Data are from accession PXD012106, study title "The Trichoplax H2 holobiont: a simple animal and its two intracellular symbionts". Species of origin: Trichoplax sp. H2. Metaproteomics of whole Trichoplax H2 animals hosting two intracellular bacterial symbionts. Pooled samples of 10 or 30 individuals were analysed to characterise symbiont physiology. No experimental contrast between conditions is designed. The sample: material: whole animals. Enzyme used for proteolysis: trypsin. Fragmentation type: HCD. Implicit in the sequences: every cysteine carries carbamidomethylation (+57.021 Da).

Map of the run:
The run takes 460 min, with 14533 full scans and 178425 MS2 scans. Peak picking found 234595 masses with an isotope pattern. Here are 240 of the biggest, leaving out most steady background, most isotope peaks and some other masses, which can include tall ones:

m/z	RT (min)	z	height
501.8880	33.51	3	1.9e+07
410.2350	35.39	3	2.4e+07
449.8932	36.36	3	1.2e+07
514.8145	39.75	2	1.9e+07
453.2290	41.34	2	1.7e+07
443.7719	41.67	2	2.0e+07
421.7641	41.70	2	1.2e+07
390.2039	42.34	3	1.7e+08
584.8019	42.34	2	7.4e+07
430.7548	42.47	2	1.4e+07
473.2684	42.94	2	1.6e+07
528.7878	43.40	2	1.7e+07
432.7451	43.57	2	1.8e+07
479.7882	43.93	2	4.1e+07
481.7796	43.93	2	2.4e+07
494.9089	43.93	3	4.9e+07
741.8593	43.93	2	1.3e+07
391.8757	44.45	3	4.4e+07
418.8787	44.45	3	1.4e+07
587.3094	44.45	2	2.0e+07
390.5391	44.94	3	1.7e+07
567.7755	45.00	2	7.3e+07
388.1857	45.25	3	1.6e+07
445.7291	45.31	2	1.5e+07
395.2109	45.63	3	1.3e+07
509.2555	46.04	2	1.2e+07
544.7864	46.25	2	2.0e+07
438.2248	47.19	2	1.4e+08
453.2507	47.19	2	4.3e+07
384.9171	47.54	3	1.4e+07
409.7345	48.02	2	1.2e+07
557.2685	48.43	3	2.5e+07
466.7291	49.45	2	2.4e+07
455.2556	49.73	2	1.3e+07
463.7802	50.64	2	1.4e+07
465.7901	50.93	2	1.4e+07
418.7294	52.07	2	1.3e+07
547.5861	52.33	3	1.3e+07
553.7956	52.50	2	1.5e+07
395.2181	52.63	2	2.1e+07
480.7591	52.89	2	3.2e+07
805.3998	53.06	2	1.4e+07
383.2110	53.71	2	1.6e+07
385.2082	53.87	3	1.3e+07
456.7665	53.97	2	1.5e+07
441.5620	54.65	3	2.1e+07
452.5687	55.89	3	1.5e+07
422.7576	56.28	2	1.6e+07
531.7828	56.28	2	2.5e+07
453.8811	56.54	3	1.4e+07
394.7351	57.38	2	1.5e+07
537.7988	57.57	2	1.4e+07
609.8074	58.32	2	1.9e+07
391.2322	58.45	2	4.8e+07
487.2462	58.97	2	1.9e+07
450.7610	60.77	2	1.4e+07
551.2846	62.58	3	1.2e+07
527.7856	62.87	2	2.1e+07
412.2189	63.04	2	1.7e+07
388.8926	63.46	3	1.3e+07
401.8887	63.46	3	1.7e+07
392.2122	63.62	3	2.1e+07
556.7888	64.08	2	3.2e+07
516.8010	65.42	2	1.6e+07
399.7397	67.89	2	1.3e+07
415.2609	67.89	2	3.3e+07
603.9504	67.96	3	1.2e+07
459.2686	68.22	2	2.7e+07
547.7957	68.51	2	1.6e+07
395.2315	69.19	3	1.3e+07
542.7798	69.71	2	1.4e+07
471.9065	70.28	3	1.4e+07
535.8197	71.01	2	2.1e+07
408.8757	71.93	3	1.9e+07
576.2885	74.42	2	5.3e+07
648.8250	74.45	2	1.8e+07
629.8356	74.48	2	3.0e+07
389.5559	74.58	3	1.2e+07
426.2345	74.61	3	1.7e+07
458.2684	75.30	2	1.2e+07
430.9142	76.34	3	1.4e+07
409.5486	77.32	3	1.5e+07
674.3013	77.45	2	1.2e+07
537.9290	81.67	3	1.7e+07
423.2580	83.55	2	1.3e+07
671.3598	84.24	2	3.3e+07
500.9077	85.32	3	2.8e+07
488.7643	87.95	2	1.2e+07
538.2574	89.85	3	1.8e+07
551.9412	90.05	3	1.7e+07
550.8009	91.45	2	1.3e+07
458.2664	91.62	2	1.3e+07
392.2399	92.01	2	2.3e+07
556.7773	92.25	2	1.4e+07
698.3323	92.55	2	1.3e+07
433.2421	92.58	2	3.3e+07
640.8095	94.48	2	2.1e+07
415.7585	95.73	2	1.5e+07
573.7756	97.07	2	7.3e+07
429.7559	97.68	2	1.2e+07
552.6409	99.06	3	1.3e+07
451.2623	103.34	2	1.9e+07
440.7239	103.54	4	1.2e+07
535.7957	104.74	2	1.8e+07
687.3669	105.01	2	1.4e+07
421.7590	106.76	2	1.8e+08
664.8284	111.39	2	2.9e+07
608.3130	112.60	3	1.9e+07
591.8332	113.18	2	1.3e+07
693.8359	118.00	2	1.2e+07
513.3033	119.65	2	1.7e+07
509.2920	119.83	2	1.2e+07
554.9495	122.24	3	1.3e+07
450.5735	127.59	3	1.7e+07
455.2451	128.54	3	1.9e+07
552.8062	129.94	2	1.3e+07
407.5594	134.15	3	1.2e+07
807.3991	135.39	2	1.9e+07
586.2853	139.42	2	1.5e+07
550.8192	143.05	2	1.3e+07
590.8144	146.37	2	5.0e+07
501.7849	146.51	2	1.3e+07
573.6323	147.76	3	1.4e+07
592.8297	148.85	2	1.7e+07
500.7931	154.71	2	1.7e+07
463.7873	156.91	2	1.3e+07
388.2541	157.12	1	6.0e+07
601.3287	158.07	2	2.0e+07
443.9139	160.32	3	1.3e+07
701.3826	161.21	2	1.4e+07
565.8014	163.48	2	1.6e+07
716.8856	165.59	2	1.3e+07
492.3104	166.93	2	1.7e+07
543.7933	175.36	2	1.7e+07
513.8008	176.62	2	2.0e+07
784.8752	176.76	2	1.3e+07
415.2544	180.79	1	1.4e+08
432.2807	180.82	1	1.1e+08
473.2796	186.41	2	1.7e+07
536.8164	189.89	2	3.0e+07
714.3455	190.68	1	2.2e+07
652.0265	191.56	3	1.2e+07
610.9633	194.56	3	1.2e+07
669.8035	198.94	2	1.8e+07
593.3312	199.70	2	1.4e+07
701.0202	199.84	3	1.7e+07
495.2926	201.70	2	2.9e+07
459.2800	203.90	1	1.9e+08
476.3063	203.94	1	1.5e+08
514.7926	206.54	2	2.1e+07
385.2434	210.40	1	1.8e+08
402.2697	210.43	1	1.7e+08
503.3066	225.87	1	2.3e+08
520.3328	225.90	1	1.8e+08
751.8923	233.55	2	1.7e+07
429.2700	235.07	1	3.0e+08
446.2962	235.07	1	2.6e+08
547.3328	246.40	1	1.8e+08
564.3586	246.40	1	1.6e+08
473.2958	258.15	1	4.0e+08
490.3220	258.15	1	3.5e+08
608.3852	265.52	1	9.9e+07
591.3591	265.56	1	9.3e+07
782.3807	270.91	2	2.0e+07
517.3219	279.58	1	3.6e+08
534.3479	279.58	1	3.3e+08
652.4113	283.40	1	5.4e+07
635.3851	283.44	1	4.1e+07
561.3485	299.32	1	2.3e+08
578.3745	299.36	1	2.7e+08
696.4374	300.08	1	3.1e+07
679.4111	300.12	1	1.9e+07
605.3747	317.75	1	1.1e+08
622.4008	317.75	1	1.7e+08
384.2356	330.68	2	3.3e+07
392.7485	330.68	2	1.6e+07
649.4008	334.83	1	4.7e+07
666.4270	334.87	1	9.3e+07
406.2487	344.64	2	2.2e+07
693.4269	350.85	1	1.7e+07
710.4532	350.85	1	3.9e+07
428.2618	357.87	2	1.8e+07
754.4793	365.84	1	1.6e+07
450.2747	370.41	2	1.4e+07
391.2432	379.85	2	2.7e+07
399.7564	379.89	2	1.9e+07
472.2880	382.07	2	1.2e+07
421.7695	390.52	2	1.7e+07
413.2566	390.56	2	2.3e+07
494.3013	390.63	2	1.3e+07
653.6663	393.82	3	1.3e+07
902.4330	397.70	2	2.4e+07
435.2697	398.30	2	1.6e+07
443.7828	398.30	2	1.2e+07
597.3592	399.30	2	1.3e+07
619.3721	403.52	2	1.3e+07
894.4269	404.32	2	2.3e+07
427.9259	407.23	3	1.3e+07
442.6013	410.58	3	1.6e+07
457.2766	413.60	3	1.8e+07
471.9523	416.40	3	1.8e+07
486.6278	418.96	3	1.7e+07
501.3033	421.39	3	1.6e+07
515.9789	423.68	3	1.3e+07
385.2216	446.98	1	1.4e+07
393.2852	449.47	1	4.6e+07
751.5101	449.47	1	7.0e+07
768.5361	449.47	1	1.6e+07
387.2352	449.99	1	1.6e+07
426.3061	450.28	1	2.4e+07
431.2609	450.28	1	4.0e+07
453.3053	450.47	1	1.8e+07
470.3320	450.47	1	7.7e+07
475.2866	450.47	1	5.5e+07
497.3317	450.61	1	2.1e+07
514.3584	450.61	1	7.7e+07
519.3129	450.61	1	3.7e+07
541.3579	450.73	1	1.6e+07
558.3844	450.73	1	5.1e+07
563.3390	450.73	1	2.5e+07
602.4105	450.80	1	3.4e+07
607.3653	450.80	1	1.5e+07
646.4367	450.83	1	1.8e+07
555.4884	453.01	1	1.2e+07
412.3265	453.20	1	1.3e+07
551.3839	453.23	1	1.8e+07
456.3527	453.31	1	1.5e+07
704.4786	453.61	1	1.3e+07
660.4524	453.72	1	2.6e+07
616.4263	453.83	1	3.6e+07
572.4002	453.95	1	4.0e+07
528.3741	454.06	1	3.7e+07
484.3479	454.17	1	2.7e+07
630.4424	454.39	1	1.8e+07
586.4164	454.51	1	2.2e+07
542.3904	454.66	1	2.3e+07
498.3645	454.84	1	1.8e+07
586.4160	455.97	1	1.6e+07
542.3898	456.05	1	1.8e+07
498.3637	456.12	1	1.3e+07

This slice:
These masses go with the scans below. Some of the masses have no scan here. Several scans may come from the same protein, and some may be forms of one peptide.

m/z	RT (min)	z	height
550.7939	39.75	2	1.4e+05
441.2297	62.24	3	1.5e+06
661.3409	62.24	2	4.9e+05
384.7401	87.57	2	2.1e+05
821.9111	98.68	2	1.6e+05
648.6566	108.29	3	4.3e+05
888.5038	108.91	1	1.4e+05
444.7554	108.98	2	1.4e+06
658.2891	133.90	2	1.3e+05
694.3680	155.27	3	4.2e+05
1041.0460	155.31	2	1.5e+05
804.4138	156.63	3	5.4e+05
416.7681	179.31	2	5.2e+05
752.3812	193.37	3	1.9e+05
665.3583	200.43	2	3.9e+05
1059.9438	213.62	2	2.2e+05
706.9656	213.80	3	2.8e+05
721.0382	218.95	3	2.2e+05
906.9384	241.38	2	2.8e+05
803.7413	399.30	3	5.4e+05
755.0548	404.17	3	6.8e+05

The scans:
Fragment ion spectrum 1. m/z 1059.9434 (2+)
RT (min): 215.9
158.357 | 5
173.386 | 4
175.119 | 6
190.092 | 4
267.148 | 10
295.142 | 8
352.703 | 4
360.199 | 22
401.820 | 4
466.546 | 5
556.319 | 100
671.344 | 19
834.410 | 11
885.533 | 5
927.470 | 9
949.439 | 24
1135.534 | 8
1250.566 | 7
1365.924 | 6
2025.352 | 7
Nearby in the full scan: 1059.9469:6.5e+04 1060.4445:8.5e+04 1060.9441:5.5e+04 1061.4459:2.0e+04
Call: FFDANCNDSVDYDPVNAR
Chance of being right: 99%
Source protein: EB1 C-terminal domain-containing protein (TRIADDRAFT_57922, B3S246, Trichoplax adhaerens)
Matched peaks:
y1 175.12
y3 360.20
y5 556.32
y6 671.34
y7 834.41
y8 949.44
y10 1135.53
y11 1250.57
b2 295.14
a2 267.15

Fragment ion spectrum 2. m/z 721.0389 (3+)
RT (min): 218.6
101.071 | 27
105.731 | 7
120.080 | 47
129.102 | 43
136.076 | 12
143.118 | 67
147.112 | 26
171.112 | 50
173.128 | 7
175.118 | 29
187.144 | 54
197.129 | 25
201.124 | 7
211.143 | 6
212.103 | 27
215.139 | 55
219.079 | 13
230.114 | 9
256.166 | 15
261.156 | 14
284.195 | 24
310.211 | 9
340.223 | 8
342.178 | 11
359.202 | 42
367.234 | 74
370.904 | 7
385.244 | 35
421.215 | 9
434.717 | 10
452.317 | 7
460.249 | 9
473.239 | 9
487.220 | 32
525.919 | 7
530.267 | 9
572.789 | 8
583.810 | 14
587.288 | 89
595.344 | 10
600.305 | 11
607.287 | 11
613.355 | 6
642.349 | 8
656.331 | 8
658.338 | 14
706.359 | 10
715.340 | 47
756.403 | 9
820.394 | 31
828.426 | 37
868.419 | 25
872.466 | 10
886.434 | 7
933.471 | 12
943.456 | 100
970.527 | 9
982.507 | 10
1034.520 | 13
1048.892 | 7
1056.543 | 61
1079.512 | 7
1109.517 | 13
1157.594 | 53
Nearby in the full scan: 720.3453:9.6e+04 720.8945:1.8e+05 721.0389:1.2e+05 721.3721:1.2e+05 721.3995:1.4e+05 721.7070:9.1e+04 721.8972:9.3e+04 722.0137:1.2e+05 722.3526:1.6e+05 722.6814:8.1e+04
Call: IPM[Oxidation]EIQGTIQTLNVM[Oxidation]QANK
Chance of being right: 99%
Source protein: Lipid-binding serum glycoprotein N-terminal domain-containing protein (TRIADDRAFT_53032, B3RN43, Trichoplax adhaerens)
Matched peaks:
y1 147.11
y2 261.16
y4 460.25
y5 607.29
y6 706.36
y7 820.39
y8 933.47
y9 1034.52
b2 211.14
b4 487.22
b5 600.31
b8 886.43
y1-18 129.10
y7-64 756.40
y9-64 970.53
y10-18^2+ 572.79
b8-18 868.42
immonium Q 101.07
Probable second peptide in the scan: GILTIDLQGGNPSR [z=2] - b2 171.11, y1 175.12, b3 284.20, y3 359.20, b4 385.24, y5 530.27, y6 587.29, b6 613.36, y8 828.43, y9 943.46, y10 1056.54, y11 1157.59

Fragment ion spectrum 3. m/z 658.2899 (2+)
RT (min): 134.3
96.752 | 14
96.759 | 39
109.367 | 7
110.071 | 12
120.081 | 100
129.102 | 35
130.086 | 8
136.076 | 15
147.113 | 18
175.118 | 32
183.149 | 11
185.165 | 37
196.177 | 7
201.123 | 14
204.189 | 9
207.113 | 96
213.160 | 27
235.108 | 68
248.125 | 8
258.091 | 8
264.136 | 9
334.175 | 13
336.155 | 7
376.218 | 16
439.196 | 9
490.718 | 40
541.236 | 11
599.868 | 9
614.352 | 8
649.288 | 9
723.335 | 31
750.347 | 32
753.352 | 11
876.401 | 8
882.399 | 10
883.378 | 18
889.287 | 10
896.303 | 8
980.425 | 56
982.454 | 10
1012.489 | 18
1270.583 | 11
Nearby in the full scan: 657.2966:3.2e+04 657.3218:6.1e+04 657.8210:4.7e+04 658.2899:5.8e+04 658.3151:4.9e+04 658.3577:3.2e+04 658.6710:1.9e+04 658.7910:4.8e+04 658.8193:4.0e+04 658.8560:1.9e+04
Call: SFTPCFESNAR
Chance of being right: 99%
Source protein: DnaJ homolog subfamily C member 2 (TRIADDRAFT_12520, B3RI85, Trichoplax adhaerens)
Matched peaks:
y1 175.12
y6 723.34
y7 883.38
y8 980.43
y8^2+ 490.72
y9^2+ 541.24
b2 235.11
b3 336.16
a2 207.11
precursor-18^2+ 649.29
internal PC 258.09
immonium F 120.08

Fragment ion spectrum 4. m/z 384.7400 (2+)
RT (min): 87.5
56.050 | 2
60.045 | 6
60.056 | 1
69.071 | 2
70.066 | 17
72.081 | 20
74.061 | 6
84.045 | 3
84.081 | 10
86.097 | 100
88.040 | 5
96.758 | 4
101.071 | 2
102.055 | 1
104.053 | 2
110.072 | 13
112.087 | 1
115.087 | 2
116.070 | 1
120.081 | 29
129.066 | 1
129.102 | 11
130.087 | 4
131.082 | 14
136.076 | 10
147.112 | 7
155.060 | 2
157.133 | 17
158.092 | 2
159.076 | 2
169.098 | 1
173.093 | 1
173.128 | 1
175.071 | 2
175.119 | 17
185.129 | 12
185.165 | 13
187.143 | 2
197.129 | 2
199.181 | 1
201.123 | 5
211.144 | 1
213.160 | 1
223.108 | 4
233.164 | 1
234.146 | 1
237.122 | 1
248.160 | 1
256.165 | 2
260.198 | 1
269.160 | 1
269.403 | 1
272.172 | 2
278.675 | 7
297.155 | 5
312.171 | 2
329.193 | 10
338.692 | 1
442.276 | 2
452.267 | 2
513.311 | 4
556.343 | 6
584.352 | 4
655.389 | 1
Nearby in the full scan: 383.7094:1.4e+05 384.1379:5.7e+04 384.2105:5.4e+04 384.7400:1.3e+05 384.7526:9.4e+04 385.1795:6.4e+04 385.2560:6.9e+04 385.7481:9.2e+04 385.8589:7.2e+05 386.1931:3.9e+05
Call: IAAAIPGR
Chance of being right: 99%
Source protein: DnaJ homolog subfamily C member 2 (TRIADDRAFT_12520, B3RI85, Trichoplax adhaerens)
Matched peaks:
y1 175.12
y3 329.19
y4 442.28
y5 513.31
y6 584.35
y7 655.39
b2 185.13
b3 256.17
y1-17 158.09
y3-17 312.17
a2 157.13
internal IP 211.14
immonium P 70.07
immonium L/I 86.10
immonium R-17 112.09

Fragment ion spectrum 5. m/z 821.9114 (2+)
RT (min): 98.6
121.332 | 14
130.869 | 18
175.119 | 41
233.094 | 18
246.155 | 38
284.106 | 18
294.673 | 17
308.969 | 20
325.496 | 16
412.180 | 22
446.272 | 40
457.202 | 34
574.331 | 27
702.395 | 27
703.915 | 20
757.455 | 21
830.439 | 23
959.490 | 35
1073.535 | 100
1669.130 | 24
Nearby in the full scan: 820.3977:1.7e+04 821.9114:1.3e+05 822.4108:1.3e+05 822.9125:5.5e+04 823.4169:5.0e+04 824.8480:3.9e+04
Call: IDNNLNEQQQSLAR
Chance of being right: 99%
Source protein: GST N-terminal domain-containing protein (TRIADDRAFT_5603, B3S4C4, Trichoplax adhaerens)
Matched peaks:
y1 175.12
y2 246.16
y4 446.27
y5 574.33
y6 702.40
y7 830.44
y8 959.49
y9 1073.54
b4 457.20

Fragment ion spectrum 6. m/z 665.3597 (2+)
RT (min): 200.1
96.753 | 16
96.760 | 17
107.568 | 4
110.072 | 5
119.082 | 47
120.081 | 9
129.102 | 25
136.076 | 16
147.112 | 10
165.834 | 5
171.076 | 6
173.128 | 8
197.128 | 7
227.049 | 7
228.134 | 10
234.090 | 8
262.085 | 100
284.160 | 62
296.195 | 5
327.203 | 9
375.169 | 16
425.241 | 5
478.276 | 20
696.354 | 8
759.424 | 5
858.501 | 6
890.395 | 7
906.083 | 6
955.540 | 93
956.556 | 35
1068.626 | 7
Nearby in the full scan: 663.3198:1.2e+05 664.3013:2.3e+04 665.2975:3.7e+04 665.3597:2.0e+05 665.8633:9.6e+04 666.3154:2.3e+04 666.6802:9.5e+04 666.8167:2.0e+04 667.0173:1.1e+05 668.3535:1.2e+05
Call: TCLPVVEAAEIK
Chance of being right: 90%
Source protein: Lipid-binding serum glycoprotein N-terminal domain-containing protein (TRIADDRAFT_53032, B3RN43, Trichoplax adhaerens)
Matched peaks:
y1 147.11
y7 759.42
y9 955.54
y9^2+ 478.28
y10 1068.63
b2 262.09
b3 375.17
y1-18 129.10
a2 234.09
internal PV 197.13
internal PVV 296.20
internal PVVE 425.24

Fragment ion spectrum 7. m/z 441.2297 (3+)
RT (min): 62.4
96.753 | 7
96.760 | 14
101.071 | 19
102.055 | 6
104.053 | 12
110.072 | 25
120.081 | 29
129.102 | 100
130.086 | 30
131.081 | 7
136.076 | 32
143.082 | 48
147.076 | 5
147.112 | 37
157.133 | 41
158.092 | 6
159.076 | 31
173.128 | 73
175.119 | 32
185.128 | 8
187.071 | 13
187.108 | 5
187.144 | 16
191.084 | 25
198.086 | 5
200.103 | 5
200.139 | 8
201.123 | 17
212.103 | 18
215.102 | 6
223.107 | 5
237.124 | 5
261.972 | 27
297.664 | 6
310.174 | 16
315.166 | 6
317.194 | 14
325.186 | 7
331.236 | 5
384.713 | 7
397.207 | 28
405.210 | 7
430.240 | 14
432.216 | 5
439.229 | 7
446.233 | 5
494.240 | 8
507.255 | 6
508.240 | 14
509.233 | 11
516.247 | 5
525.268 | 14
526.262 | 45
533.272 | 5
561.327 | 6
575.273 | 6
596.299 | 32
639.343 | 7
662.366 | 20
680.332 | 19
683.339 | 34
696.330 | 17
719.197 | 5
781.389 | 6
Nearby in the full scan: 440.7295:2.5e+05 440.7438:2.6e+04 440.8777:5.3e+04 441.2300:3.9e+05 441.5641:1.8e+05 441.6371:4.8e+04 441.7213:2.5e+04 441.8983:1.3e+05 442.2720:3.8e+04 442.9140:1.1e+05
Call: DAKPNLSAQSYK
Chance of being right: 99%
Source protein: Lipid-binding serum glycoprotein N-terminal domain-containing protein (TRIADDRAFT_53032, B3RN43, Trichoplax adhaerens)
Matched peaks:
y1 147.11
y2 310.17
y3 397.21
y4 525.27
y5 596.30
y6 683.34
b2 187.07
b3 315.17
b5 526.26
b6 639.34
y1-18 129.10
y1-17 130.09
y2-17^2+ 147.08
y4-18 507.26
y4-17 508.24
b5-17 509.23
a2 159.08
internal PNL 325.19
immonium Q 101.07
immonium Y 136.08

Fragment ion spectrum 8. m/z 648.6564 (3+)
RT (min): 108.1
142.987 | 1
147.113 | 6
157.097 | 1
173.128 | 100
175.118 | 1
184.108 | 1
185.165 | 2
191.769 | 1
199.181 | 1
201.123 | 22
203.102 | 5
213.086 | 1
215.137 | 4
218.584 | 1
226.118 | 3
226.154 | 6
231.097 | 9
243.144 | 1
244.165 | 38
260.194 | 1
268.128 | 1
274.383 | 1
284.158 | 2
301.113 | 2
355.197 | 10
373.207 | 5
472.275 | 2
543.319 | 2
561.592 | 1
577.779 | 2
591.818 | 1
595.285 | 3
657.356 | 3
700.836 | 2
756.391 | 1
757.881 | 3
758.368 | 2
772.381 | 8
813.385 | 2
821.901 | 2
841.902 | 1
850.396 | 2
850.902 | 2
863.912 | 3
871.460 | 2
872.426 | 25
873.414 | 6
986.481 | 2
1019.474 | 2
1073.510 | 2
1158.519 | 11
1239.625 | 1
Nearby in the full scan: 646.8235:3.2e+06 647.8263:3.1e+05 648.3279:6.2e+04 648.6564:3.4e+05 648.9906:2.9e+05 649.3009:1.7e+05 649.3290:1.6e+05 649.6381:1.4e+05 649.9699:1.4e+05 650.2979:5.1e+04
Call: TVTELNKGDDVDNAVEPK
Chance of being right: 99%
Source protein: ACB domain-containing protein (TRIADDRAFT_57022, B3S0E6, Trichoplax adhaerens)
Matched peaks:
y1 147.11
y2 244.17
y3 373.21
y4 472.28
y5 543.32
y6 657.36
y7 772.38
y9 986.48
y11 1158.52
y13^2+ 700.84
y15^2+ 821.90
y16^2+ 872.43
b2 201.12
b10 1073.51
b16^2+ 850.90
y2-18 226.15
y3-18 355.20
y15-17^2+ 813.39
y16-17^2+ 863.91
b3-18 284.16
b16-18^2+ 841.90
a2 173.13
internal TE-28 203.10
internal TE-18 213.09
internal TE 231.10
internal NK 243.14
internal DNA 301.11

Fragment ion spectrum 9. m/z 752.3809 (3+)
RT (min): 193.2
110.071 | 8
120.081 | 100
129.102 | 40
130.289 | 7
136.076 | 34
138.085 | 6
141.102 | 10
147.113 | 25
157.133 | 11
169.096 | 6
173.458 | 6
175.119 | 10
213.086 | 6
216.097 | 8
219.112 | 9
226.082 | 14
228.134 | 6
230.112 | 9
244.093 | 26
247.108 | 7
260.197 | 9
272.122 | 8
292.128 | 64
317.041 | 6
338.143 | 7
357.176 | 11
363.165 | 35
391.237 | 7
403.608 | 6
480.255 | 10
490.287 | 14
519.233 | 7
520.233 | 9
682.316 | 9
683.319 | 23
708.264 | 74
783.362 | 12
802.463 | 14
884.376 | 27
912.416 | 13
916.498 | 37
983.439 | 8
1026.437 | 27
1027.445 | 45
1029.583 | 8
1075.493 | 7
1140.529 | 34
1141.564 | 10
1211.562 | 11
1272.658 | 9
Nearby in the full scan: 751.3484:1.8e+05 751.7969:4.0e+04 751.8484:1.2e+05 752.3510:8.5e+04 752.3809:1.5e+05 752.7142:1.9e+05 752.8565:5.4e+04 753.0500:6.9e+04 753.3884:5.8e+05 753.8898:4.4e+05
Call: APASNNSNQVNELNAQITELK
Chance of being right: 90%
Source protein: EB1 C-terminal domain-containing protein (TRIADDRAFT_57922, B3S246, Trichoplax adhaerens)
Matched peaks:
y1 147.11
y2 260.20
y4 490.29
y7 802.46
y8 916.50
y9 1029.58
y11 1272.66
b2 169.10
b9 884.38
b10 983.44
y1-18 129.10
a2 141.10
Probable second peptide in the scan: SGFALDQTSDFASR [z=2] - y1 175.12, b3 292.13, b4 363.17, y4 480.26, y7 783.36, y9 1026.44

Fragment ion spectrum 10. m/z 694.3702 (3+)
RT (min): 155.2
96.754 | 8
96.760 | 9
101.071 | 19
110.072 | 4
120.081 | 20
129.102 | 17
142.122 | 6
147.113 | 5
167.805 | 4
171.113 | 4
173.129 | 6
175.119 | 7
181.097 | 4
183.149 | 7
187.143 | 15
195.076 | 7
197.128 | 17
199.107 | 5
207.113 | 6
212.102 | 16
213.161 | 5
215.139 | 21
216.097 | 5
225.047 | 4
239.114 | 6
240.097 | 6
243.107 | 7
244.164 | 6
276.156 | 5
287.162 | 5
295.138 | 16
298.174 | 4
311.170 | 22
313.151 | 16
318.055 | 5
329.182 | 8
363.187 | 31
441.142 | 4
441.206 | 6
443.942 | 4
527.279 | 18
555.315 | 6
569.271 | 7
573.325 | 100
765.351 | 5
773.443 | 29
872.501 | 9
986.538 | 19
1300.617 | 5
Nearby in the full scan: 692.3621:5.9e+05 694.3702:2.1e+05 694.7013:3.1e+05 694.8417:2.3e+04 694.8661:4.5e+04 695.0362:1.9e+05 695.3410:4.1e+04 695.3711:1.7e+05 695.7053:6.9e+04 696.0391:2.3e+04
Call: ITNPTPSQQQNVTVPISEK
Chance of being right: 99%
Source protein: ACB domain-containing protein (TRIADDRAFT_57022, B3S0E6, Trichoplax adhaerens)
Matched peaks:
y1 147.11
y2 276.16
y3 363.19
y5 573.33
y5^2+ 287.16
y7 773.44
y8 872.50
y9 986.54
b2 215.14
b3 329.18
b5 527.28
y1-18 129.10
y5-18 555.32
b2-18 197.13
b3-18 311.17
a2 187.14
internal PT-28 171.11
internal PT-18 181.10
internal PT 199.11
internal NP 212.10
internal TN 216.10
internal QN 243.11
internal TNP-18 295.14
internal TVP 298.17
internal TNP 313.15
internal PSQQ 441.21
internal PSQQQ 569.27
immonium Q 101.07

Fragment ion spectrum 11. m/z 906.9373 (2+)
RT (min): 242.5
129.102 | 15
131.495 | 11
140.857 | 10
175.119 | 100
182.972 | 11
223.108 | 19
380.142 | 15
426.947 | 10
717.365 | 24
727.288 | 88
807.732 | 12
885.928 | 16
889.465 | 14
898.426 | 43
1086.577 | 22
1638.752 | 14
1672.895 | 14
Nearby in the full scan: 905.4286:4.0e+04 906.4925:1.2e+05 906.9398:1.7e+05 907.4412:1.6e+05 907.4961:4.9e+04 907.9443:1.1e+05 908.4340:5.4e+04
Call: unknown

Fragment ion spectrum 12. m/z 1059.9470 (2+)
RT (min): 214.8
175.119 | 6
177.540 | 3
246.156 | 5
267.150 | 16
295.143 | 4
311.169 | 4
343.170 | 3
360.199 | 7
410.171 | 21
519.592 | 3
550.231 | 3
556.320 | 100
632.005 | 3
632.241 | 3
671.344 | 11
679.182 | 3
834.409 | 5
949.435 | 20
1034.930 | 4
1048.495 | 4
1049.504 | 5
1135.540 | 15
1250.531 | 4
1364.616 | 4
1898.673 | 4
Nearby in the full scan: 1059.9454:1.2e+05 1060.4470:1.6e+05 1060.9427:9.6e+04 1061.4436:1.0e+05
The same precursor as scan 1. Recurring here: scan 1's b2, y1, y3, y5, y6, y7, y8 and y10.
Call: FFDANCNDSVDYDPVNAR
Chance of being right: 99%
Source protein: EB1 C-terminal domain-containing protein (TRIADDRAFT_57922, B3S246, Trichoplax adhaerens)
Matched peaks:
y1 175.12
y2 246.16
y3 360.20
y5 556.32
y6 671.34
y7 834.41
y8 949.44
y9 1048.50
y10 1135.54
y12 1364.62
b2 295.14
b3 410.17
y3-17 343.17
a2 267.15
internal PVN 311.17
y9 isotope 1049.50

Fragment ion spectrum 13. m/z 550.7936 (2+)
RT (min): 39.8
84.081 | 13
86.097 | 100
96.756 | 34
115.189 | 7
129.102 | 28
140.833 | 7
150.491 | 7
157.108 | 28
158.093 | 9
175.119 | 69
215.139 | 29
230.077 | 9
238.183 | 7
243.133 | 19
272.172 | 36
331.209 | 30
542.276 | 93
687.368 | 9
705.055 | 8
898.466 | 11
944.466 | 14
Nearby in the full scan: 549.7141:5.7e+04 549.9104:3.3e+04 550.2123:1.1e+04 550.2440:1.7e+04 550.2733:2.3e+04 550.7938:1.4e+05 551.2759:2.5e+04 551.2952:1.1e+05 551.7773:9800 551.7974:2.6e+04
Call: RQEINEGVR
Chance of being right: 99%
Source protein: EF-hand domain-containing protein (TRIADDRAFT_26114, B3RZU5, Trichoplax adhaerens)
Matched peaks:
y1 175.12
y3 331.21
y6 687.37
y8 944.47
y1-18 157.11
y1-17 158.09
precursor-17^2+ 542.28
internal EI-28 215.14
internal EI 243.13
immonium L/I 86.10

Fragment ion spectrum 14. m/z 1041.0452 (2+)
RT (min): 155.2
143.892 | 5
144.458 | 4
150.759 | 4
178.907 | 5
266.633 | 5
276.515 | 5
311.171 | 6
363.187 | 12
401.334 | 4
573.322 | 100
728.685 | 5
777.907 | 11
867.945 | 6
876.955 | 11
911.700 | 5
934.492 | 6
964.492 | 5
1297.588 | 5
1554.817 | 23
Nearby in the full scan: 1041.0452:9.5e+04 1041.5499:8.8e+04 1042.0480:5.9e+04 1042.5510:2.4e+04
Call: ITNPTPSQQQNVTVPISEK
Chance of being right: 60%
Source protein: ACB domain-containing protein (TRIADDRAFT_57022, B3S0E6, Trichoplax adhaerens), if the peptide is right
Matched peaks:
y3 363.19
y5 573.32
y14 1554.82
y14^2+ 777.91
y16^2+ 876.96
y16-18^2+ 867.95
b3-18 311.17

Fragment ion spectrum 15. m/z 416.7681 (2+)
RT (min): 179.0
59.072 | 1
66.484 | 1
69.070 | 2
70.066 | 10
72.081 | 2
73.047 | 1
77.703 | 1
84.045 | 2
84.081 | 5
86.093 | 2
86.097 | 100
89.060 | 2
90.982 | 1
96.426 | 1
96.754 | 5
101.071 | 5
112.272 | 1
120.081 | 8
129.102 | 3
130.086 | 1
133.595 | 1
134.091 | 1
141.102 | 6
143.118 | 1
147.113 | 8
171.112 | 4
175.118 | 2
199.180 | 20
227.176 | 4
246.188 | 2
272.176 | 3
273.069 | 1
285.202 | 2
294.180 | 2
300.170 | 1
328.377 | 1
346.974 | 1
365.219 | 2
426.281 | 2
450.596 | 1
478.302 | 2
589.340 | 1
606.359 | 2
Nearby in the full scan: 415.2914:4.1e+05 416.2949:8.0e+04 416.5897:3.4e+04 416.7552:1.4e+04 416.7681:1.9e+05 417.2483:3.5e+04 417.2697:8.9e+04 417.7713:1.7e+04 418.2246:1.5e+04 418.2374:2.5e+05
Call: ILQIAFK
Chance of being right: 98%
Source protein: EB1 C-terminal domain-containing protein (TRIADDRAFT_57922, B3S246, Trichoplax adhaerens)
Matched peaks:
y1 147.11
y2 294.18
y3 365.22
y4 478.30
y5 606.36
b2 227.18
y1-18 129.10
y1-17 130.09
y5-17 589.34
a2 199.18
immonium Q-17 84.05
immonium K-17 84.08
immonium L/I 86.10
immonium Q 101.07
immonium F 120.08

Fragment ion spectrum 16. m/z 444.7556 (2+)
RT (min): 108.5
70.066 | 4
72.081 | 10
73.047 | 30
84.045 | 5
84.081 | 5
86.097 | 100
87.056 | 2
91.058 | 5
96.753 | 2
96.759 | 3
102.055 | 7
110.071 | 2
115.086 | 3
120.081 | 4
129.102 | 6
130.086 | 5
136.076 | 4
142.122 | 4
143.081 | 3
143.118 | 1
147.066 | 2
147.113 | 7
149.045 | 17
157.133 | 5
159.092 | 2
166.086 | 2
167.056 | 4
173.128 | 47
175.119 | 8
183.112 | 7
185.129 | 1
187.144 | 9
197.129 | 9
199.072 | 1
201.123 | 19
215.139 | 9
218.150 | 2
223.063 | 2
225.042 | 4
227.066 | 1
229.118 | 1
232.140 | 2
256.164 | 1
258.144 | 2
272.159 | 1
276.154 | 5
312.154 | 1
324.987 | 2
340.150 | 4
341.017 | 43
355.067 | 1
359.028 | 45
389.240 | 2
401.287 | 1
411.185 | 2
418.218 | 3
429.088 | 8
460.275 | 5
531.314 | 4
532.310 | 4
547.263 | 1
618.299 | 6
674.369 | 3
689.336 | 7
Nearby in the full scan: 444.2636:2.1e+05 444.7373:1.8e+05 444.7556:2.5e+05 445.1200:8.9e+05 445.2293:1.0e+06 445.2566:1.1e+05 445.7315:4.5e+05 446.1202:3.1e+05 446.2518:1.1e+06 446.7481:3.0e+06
Call: LTVEGLEK
Chance of being right: 90%
Source protein: EB1 C-terminal domain-containing protein (TRIADDRAFT_57922, B3S246, Trichoplax adhaerens)
Matched peaks:
y1 147.11
y2 276.15
y3 389.24
y6 674.37
b2 215.14
y1-18 129.10
y1-17 130.09
y2-18 258.14
b2-18 197.13
a2 187.14
immonium V 72.08
immonium E-18 84.05
immonium K-17 84.08
immonium L/I 86.10
immonium E 102.06
Probable second peptide in the scan: SLAAEWGR [z=2] - y1 175.12, b2 201.12, y2 232.14, b3 272.16, y3 418.22, y4 547.26, y5 618.30, y6 689.34

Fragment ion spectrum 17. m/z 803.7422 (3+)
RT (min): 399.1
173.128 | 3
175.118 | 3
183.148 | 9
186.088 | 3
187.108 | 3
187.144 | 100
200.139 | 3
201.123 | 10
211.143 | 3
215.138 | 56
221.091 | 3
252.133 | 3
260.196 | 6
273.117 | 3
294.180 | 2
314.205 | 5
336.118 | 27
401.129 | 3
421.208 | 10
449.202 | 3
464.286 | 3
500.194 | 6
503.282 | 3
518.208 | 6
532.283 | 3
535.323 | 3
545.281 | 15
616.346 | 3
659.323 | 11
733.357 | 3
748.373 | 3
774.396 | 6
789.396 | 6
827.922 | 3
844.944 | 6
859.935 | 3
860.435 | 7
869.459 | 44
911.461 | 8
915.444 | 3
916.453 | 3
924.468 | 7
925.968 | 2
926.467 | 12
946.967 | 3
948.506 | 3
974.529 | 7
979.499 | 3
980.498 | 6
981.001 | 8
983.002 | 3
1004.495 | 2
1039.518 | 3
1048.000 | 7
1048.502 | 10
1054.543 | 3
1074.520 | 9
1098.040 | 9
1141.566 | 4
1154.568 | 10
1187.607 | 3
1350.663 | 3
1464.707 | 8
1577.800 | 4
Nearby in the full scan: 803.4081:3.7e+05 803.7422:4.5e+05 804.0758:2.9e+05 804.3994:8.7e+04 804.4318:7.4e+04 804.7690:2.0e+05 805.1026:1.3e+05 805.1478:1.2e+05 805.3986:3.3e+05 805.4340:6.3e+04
Call: TLVSDDTVLNYIYHEAANEIK selected as M+1
Chance of being right: 99%
Source protein: PDZ domain-containing protein (TRIADDRAFT_54558, B3RSD3, Trichoplax adhaerens)
Matched peaks:
y2 260.20
y4 503.28
y7 774.40
y8 911.46
y9 1074.52
y10 1187.61
y11 1350.66
y12 1464.71
y13 1577.80
y13^2+ 789.40
y16^2+ 946.97
y17^2+ 1004.50
y18^2+ 1048.00
b2 215.14
b3 314.21
b9-18 926.47
a2 187.14
internal TV-28 173.13
internal AN 186.09
internal VS 187.11
internal TV 201.12
y18^2+ isotope 1048.50

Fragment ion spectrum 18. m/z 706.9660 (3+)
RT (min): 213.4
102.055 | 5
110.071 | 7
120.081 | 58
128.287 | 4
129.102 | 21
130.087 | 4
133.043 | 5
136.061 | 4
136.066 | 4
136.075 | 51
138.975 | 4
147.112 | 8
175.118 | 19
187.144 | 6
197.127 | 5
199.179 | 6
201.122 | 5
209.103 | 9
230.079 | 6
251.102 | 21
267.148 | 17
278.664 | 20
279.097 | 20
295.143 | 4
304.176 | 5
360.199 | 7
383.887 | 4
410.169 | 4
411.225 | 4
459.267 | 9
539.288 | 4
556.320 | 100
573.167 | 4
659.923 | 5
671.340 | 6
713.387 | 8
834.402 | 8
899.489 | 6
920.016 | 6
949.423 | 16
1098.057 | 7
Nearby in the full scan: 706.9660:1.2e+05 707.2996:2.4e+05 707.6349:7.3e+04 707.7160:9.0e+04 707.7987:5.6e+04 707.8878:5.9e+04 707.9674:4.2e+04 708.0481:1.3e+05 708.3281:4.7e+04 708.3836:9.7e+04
Same neutral mass as scan 12, at another charge. Shared peaks include that scan's b2, b3, y1, y3, y5, y6, y7 and y8.
Call: FFDANCNDSVDYDPVNAR
Chance of being right: 99%
Source protein: EB1 C-terminal domain-containing protein (TRIADDRAFT_57922, B3S246, Trichoplax adhaerens)
Matched peaks:
y1 175.12
y3 360.20
y4 459.27
y5 556.32
y5^2+ 278.66
y6 671.34
y7 834.40
y8 949.42
b2 295.14
b3 410.17
y5-17 539.29
a2 267.15
internal PV 197.13
internal DY-28 251.10
internal DY 279.10
immonium F 120.08
immonium C(cam) 133.04
immonium Y 136.08

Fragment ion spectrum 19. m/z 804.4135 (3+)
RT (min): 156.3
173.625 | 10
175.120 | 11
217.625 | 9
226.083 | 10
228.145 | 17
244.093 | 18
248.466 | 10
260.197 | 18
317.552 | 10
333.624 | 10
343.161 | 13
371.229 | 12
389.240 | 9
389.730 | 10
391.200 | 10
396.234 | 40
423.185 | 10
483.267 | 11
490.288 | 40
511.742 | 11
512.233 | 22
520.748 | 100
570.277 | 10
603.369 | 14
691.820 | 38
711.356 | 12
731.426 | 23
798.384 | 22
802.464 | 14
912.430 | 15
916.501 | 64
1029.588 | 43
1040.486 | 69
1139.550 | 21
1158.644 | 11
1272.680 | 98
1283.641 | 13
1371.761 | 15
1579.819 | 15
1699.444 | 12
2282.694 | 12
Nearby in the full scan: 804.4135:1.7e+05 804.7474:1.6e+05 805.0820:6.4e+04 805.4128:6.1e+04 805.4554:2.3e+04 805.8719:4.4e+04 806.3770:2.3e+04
Against scan 9, the neutral mass is about 156.10 Da heavier. Shared peaks include scan 9's y2, y4, y7, y8, y9 and y11. Moved by the same mass: scan 9's b9 to 1040.49 (b10 here), b10 to 1139.55 (b11 here).
Call: RAPASNNSNQVNELNAQITELK
Chance of being right: 99%
Source protein: EB1 C-terminal domain-containing protein (TRIADDRAFT_57922, B3S246, Trichoplax adhaerens)
Matched peaks:
y2 260.20
y3 389.24
y4 490.29
y5 603.37
y6 731.43
y7 802.46
y8 916.50
y9 1029.59
y10 1158.64
y11 1272.68
y12 1371.76
b2 228.15
b4 396.23
b5 483.27
b7 711.36
b8 798.38
b9 912.43
b10 1040.49
b10^2+ 520.75
b11 1139.55
b11^2+ 570.28
b13^2+ 691.82
y3-18 371.23
b10-18^2+ 511.74
b10-17^2+ 512.23
internal NE-18 226.08
internal NE 244.09
internal VNE 343.16

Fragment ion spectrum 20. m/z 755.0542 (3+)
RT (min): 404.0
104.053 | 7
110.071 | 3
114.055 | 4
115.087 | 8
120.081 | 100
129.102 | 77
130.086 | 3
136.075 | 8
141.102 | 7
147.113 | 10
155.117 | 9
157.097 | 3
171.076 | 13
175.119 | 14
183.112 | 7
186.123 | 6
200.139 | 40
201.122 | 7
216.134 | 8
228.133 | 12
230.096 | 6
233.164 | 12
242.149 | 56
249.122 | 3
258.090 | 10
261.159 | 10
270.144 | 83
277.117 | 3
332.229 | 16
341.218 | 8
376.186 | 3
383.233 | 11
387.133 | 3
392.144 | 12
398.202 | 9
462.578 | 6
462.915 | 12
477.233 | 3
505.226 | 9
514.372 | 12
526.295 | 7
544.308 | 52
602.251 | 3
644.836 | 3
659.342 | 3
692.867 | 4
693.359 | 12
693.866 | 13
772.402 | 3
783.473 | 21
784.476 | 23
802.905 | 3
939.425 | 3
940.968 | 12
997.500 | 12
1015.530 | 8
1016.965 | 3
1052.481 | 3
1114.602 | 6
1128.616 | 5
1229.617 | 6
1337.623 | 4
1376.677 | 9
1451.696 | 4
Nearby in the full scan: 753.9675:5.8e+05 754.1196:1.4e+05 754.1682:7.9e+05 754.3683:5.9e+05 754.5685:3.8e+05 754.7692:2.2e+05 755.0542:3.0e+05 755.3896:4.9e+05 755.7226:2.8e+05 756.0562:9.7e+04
Call: [Acetyl]-AGVLFEDIFDVKDIDPDGKK
Chance of being right: 99%
Source protein: DNA-directed RNA polymerases I, II, and III subunit RPABC3 (TRIADDRAFT_56007, B3RTQ3, Trichoplax adhaerens)
Matched peaks:
y1 147.11
y3 332.23
y5 544.31
y9 1015.53
y10 1114.60
y11 1229.62
y16^2+ 940.97
y17^2+ 997.50
b1 114.06
b2 171.08
b3 270.14
b4 383.23
b6 659.34
b14^2+ 802.91
y1-18 129.10
y1-17 130.09
y5-18 526.30
a3 242.15
internal GV 157.10
internal GK 186.12
internal LF-28 233.16
internal FE-28 249.12
internal LF 261.16
internal FE 277.12
internal DIF 376.19
internal FED 392.14
internal PDGK 398.20
internal LFED 505.23
immonium F 120.08

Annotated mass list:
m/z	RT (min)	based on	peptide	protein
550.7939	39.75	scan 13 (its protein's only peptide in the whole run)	RQEINEGVR	EF-hand domain-containing protein (B3RZU5) (rests on one peptide)
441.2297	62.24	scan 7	DAKPNLSAQSYK	Lipid-binding serum glycoprotein N-terminal domain-containing protein (B3RN43)
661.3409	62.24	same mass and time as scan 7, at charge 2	DAKPNLSAQSYK	Lipid-binding serum glycoprotein N-terminal domain-containing protein (B3RN43)
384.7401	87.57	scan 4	IAAAIPGR	DnaJ homolog subfamily C member 2 (B3RI85)
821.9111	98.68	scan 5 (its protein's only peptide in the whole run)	IDNNLNEQQQSLAR	GST N-terminal domain-containing protein (B3S4C4) (rests on one peptide)
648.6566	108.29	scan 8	TVTELNKGDDVDNAVEPK	ACB domain-containing protein (B3S0E6)
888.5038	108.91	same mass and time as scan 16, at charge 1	LTVEGLEK	EB1 C-terminal domain-containing protein (B3S246)
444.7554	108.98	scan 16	LTVEGLEK	EB1 C-terminal domain-containing protein (B3S246)
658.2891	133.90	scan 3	SFTPCFESNAR	DnaJ homolog subfamily C member 2 (B3RI85)
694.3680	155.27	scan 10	ITNPTPSQQQNVTVPISEK	ACB domain-containing protein (B3S0E6)
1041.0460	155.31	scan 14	ITNPTPSQQQNVTVPISEK (uncertain)	ACB domain-containing protein (B3S0E6), if the peptide is right
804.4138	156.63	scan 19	RAPASNNSNQVNELNAQITELK	EB1 C-terminal domain-containing protein (B3S246)
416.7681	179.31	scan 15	ILQIAFK	EB1 C-terminal domain-containing protein (B3S246)
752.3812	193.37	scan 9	APASNNSNQVNELNAQITELK	EB1 C-terminal domain-containing protein (B3S246)
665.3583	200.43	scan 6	TCLPVVEAAEIK	Lipid-binding serum glycoprotein N-terminal domain-containing protein (B3RN43)
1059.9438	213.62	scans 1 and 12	FFDANCNDSVDYDPVNAR	EB1 C-terminal domain-containing protein (B3S246)
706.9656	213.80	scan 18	FFDANCNDSVDYDPVNAR	EB1 C-terminal domain-containing protein (B3S246)
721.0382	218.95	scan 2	IPM[Oxidation]EIQGTIQTLNVM[Oxidation]QANK	Lipid-binding serum glycoprotein N-terminal domain-containing protein (B3RN43)
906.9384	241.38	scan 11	unknown	-
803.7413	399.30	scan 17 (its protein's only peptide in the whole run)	TLVSDDTVLNYIYHEAANEIK selected as M+1	PDZ domain-containing protein (B3RSD3) (rests on one peptide)
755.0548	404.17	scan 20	[Acetyl]-AGVLFEDIFDVKDIDPDGKK	DNA-directed RNA polymerases I, II, and III subunit RPABC3 (B3RTQ3)

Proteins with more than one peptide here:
- Scans 1, 9, 12, 15, 16, 18 and 19: 5 peptides of EB1 C-terminal domain-containing protein (TRIADDRAFT_57922, B3S246, Trichoplax adhaerens). These scans cover residues 29-35, 66-83 and 129-158 of its 216 residues.
- Scans 2, 6 and 7: 3 peptides of Lipid-binding serum glycoprotein N-terminal domain-containing protein (TRIADDRAFT_53032, B3RN43, Trichoplax adhaerens). These scans cover residues 26-56 and 150-161 of its 234 residues.
- Scans 3 and 4: 2 peptides of DnaJ homolog subfamily C member 2 (TRIADDRAFT_12520, B3RI85, Trichoplax adhaerens). These scans cover residues 170-180 and 567-574 of its 595 residues.
- Scans 8 and 10: 2 peptides of ACB domain-containing protein (TRIADDRAFT_57022, B3S0E6, Trichoplax adhaerens). These scans cover residues 264-300 of its 471 residues. Scan 14 may belong here too.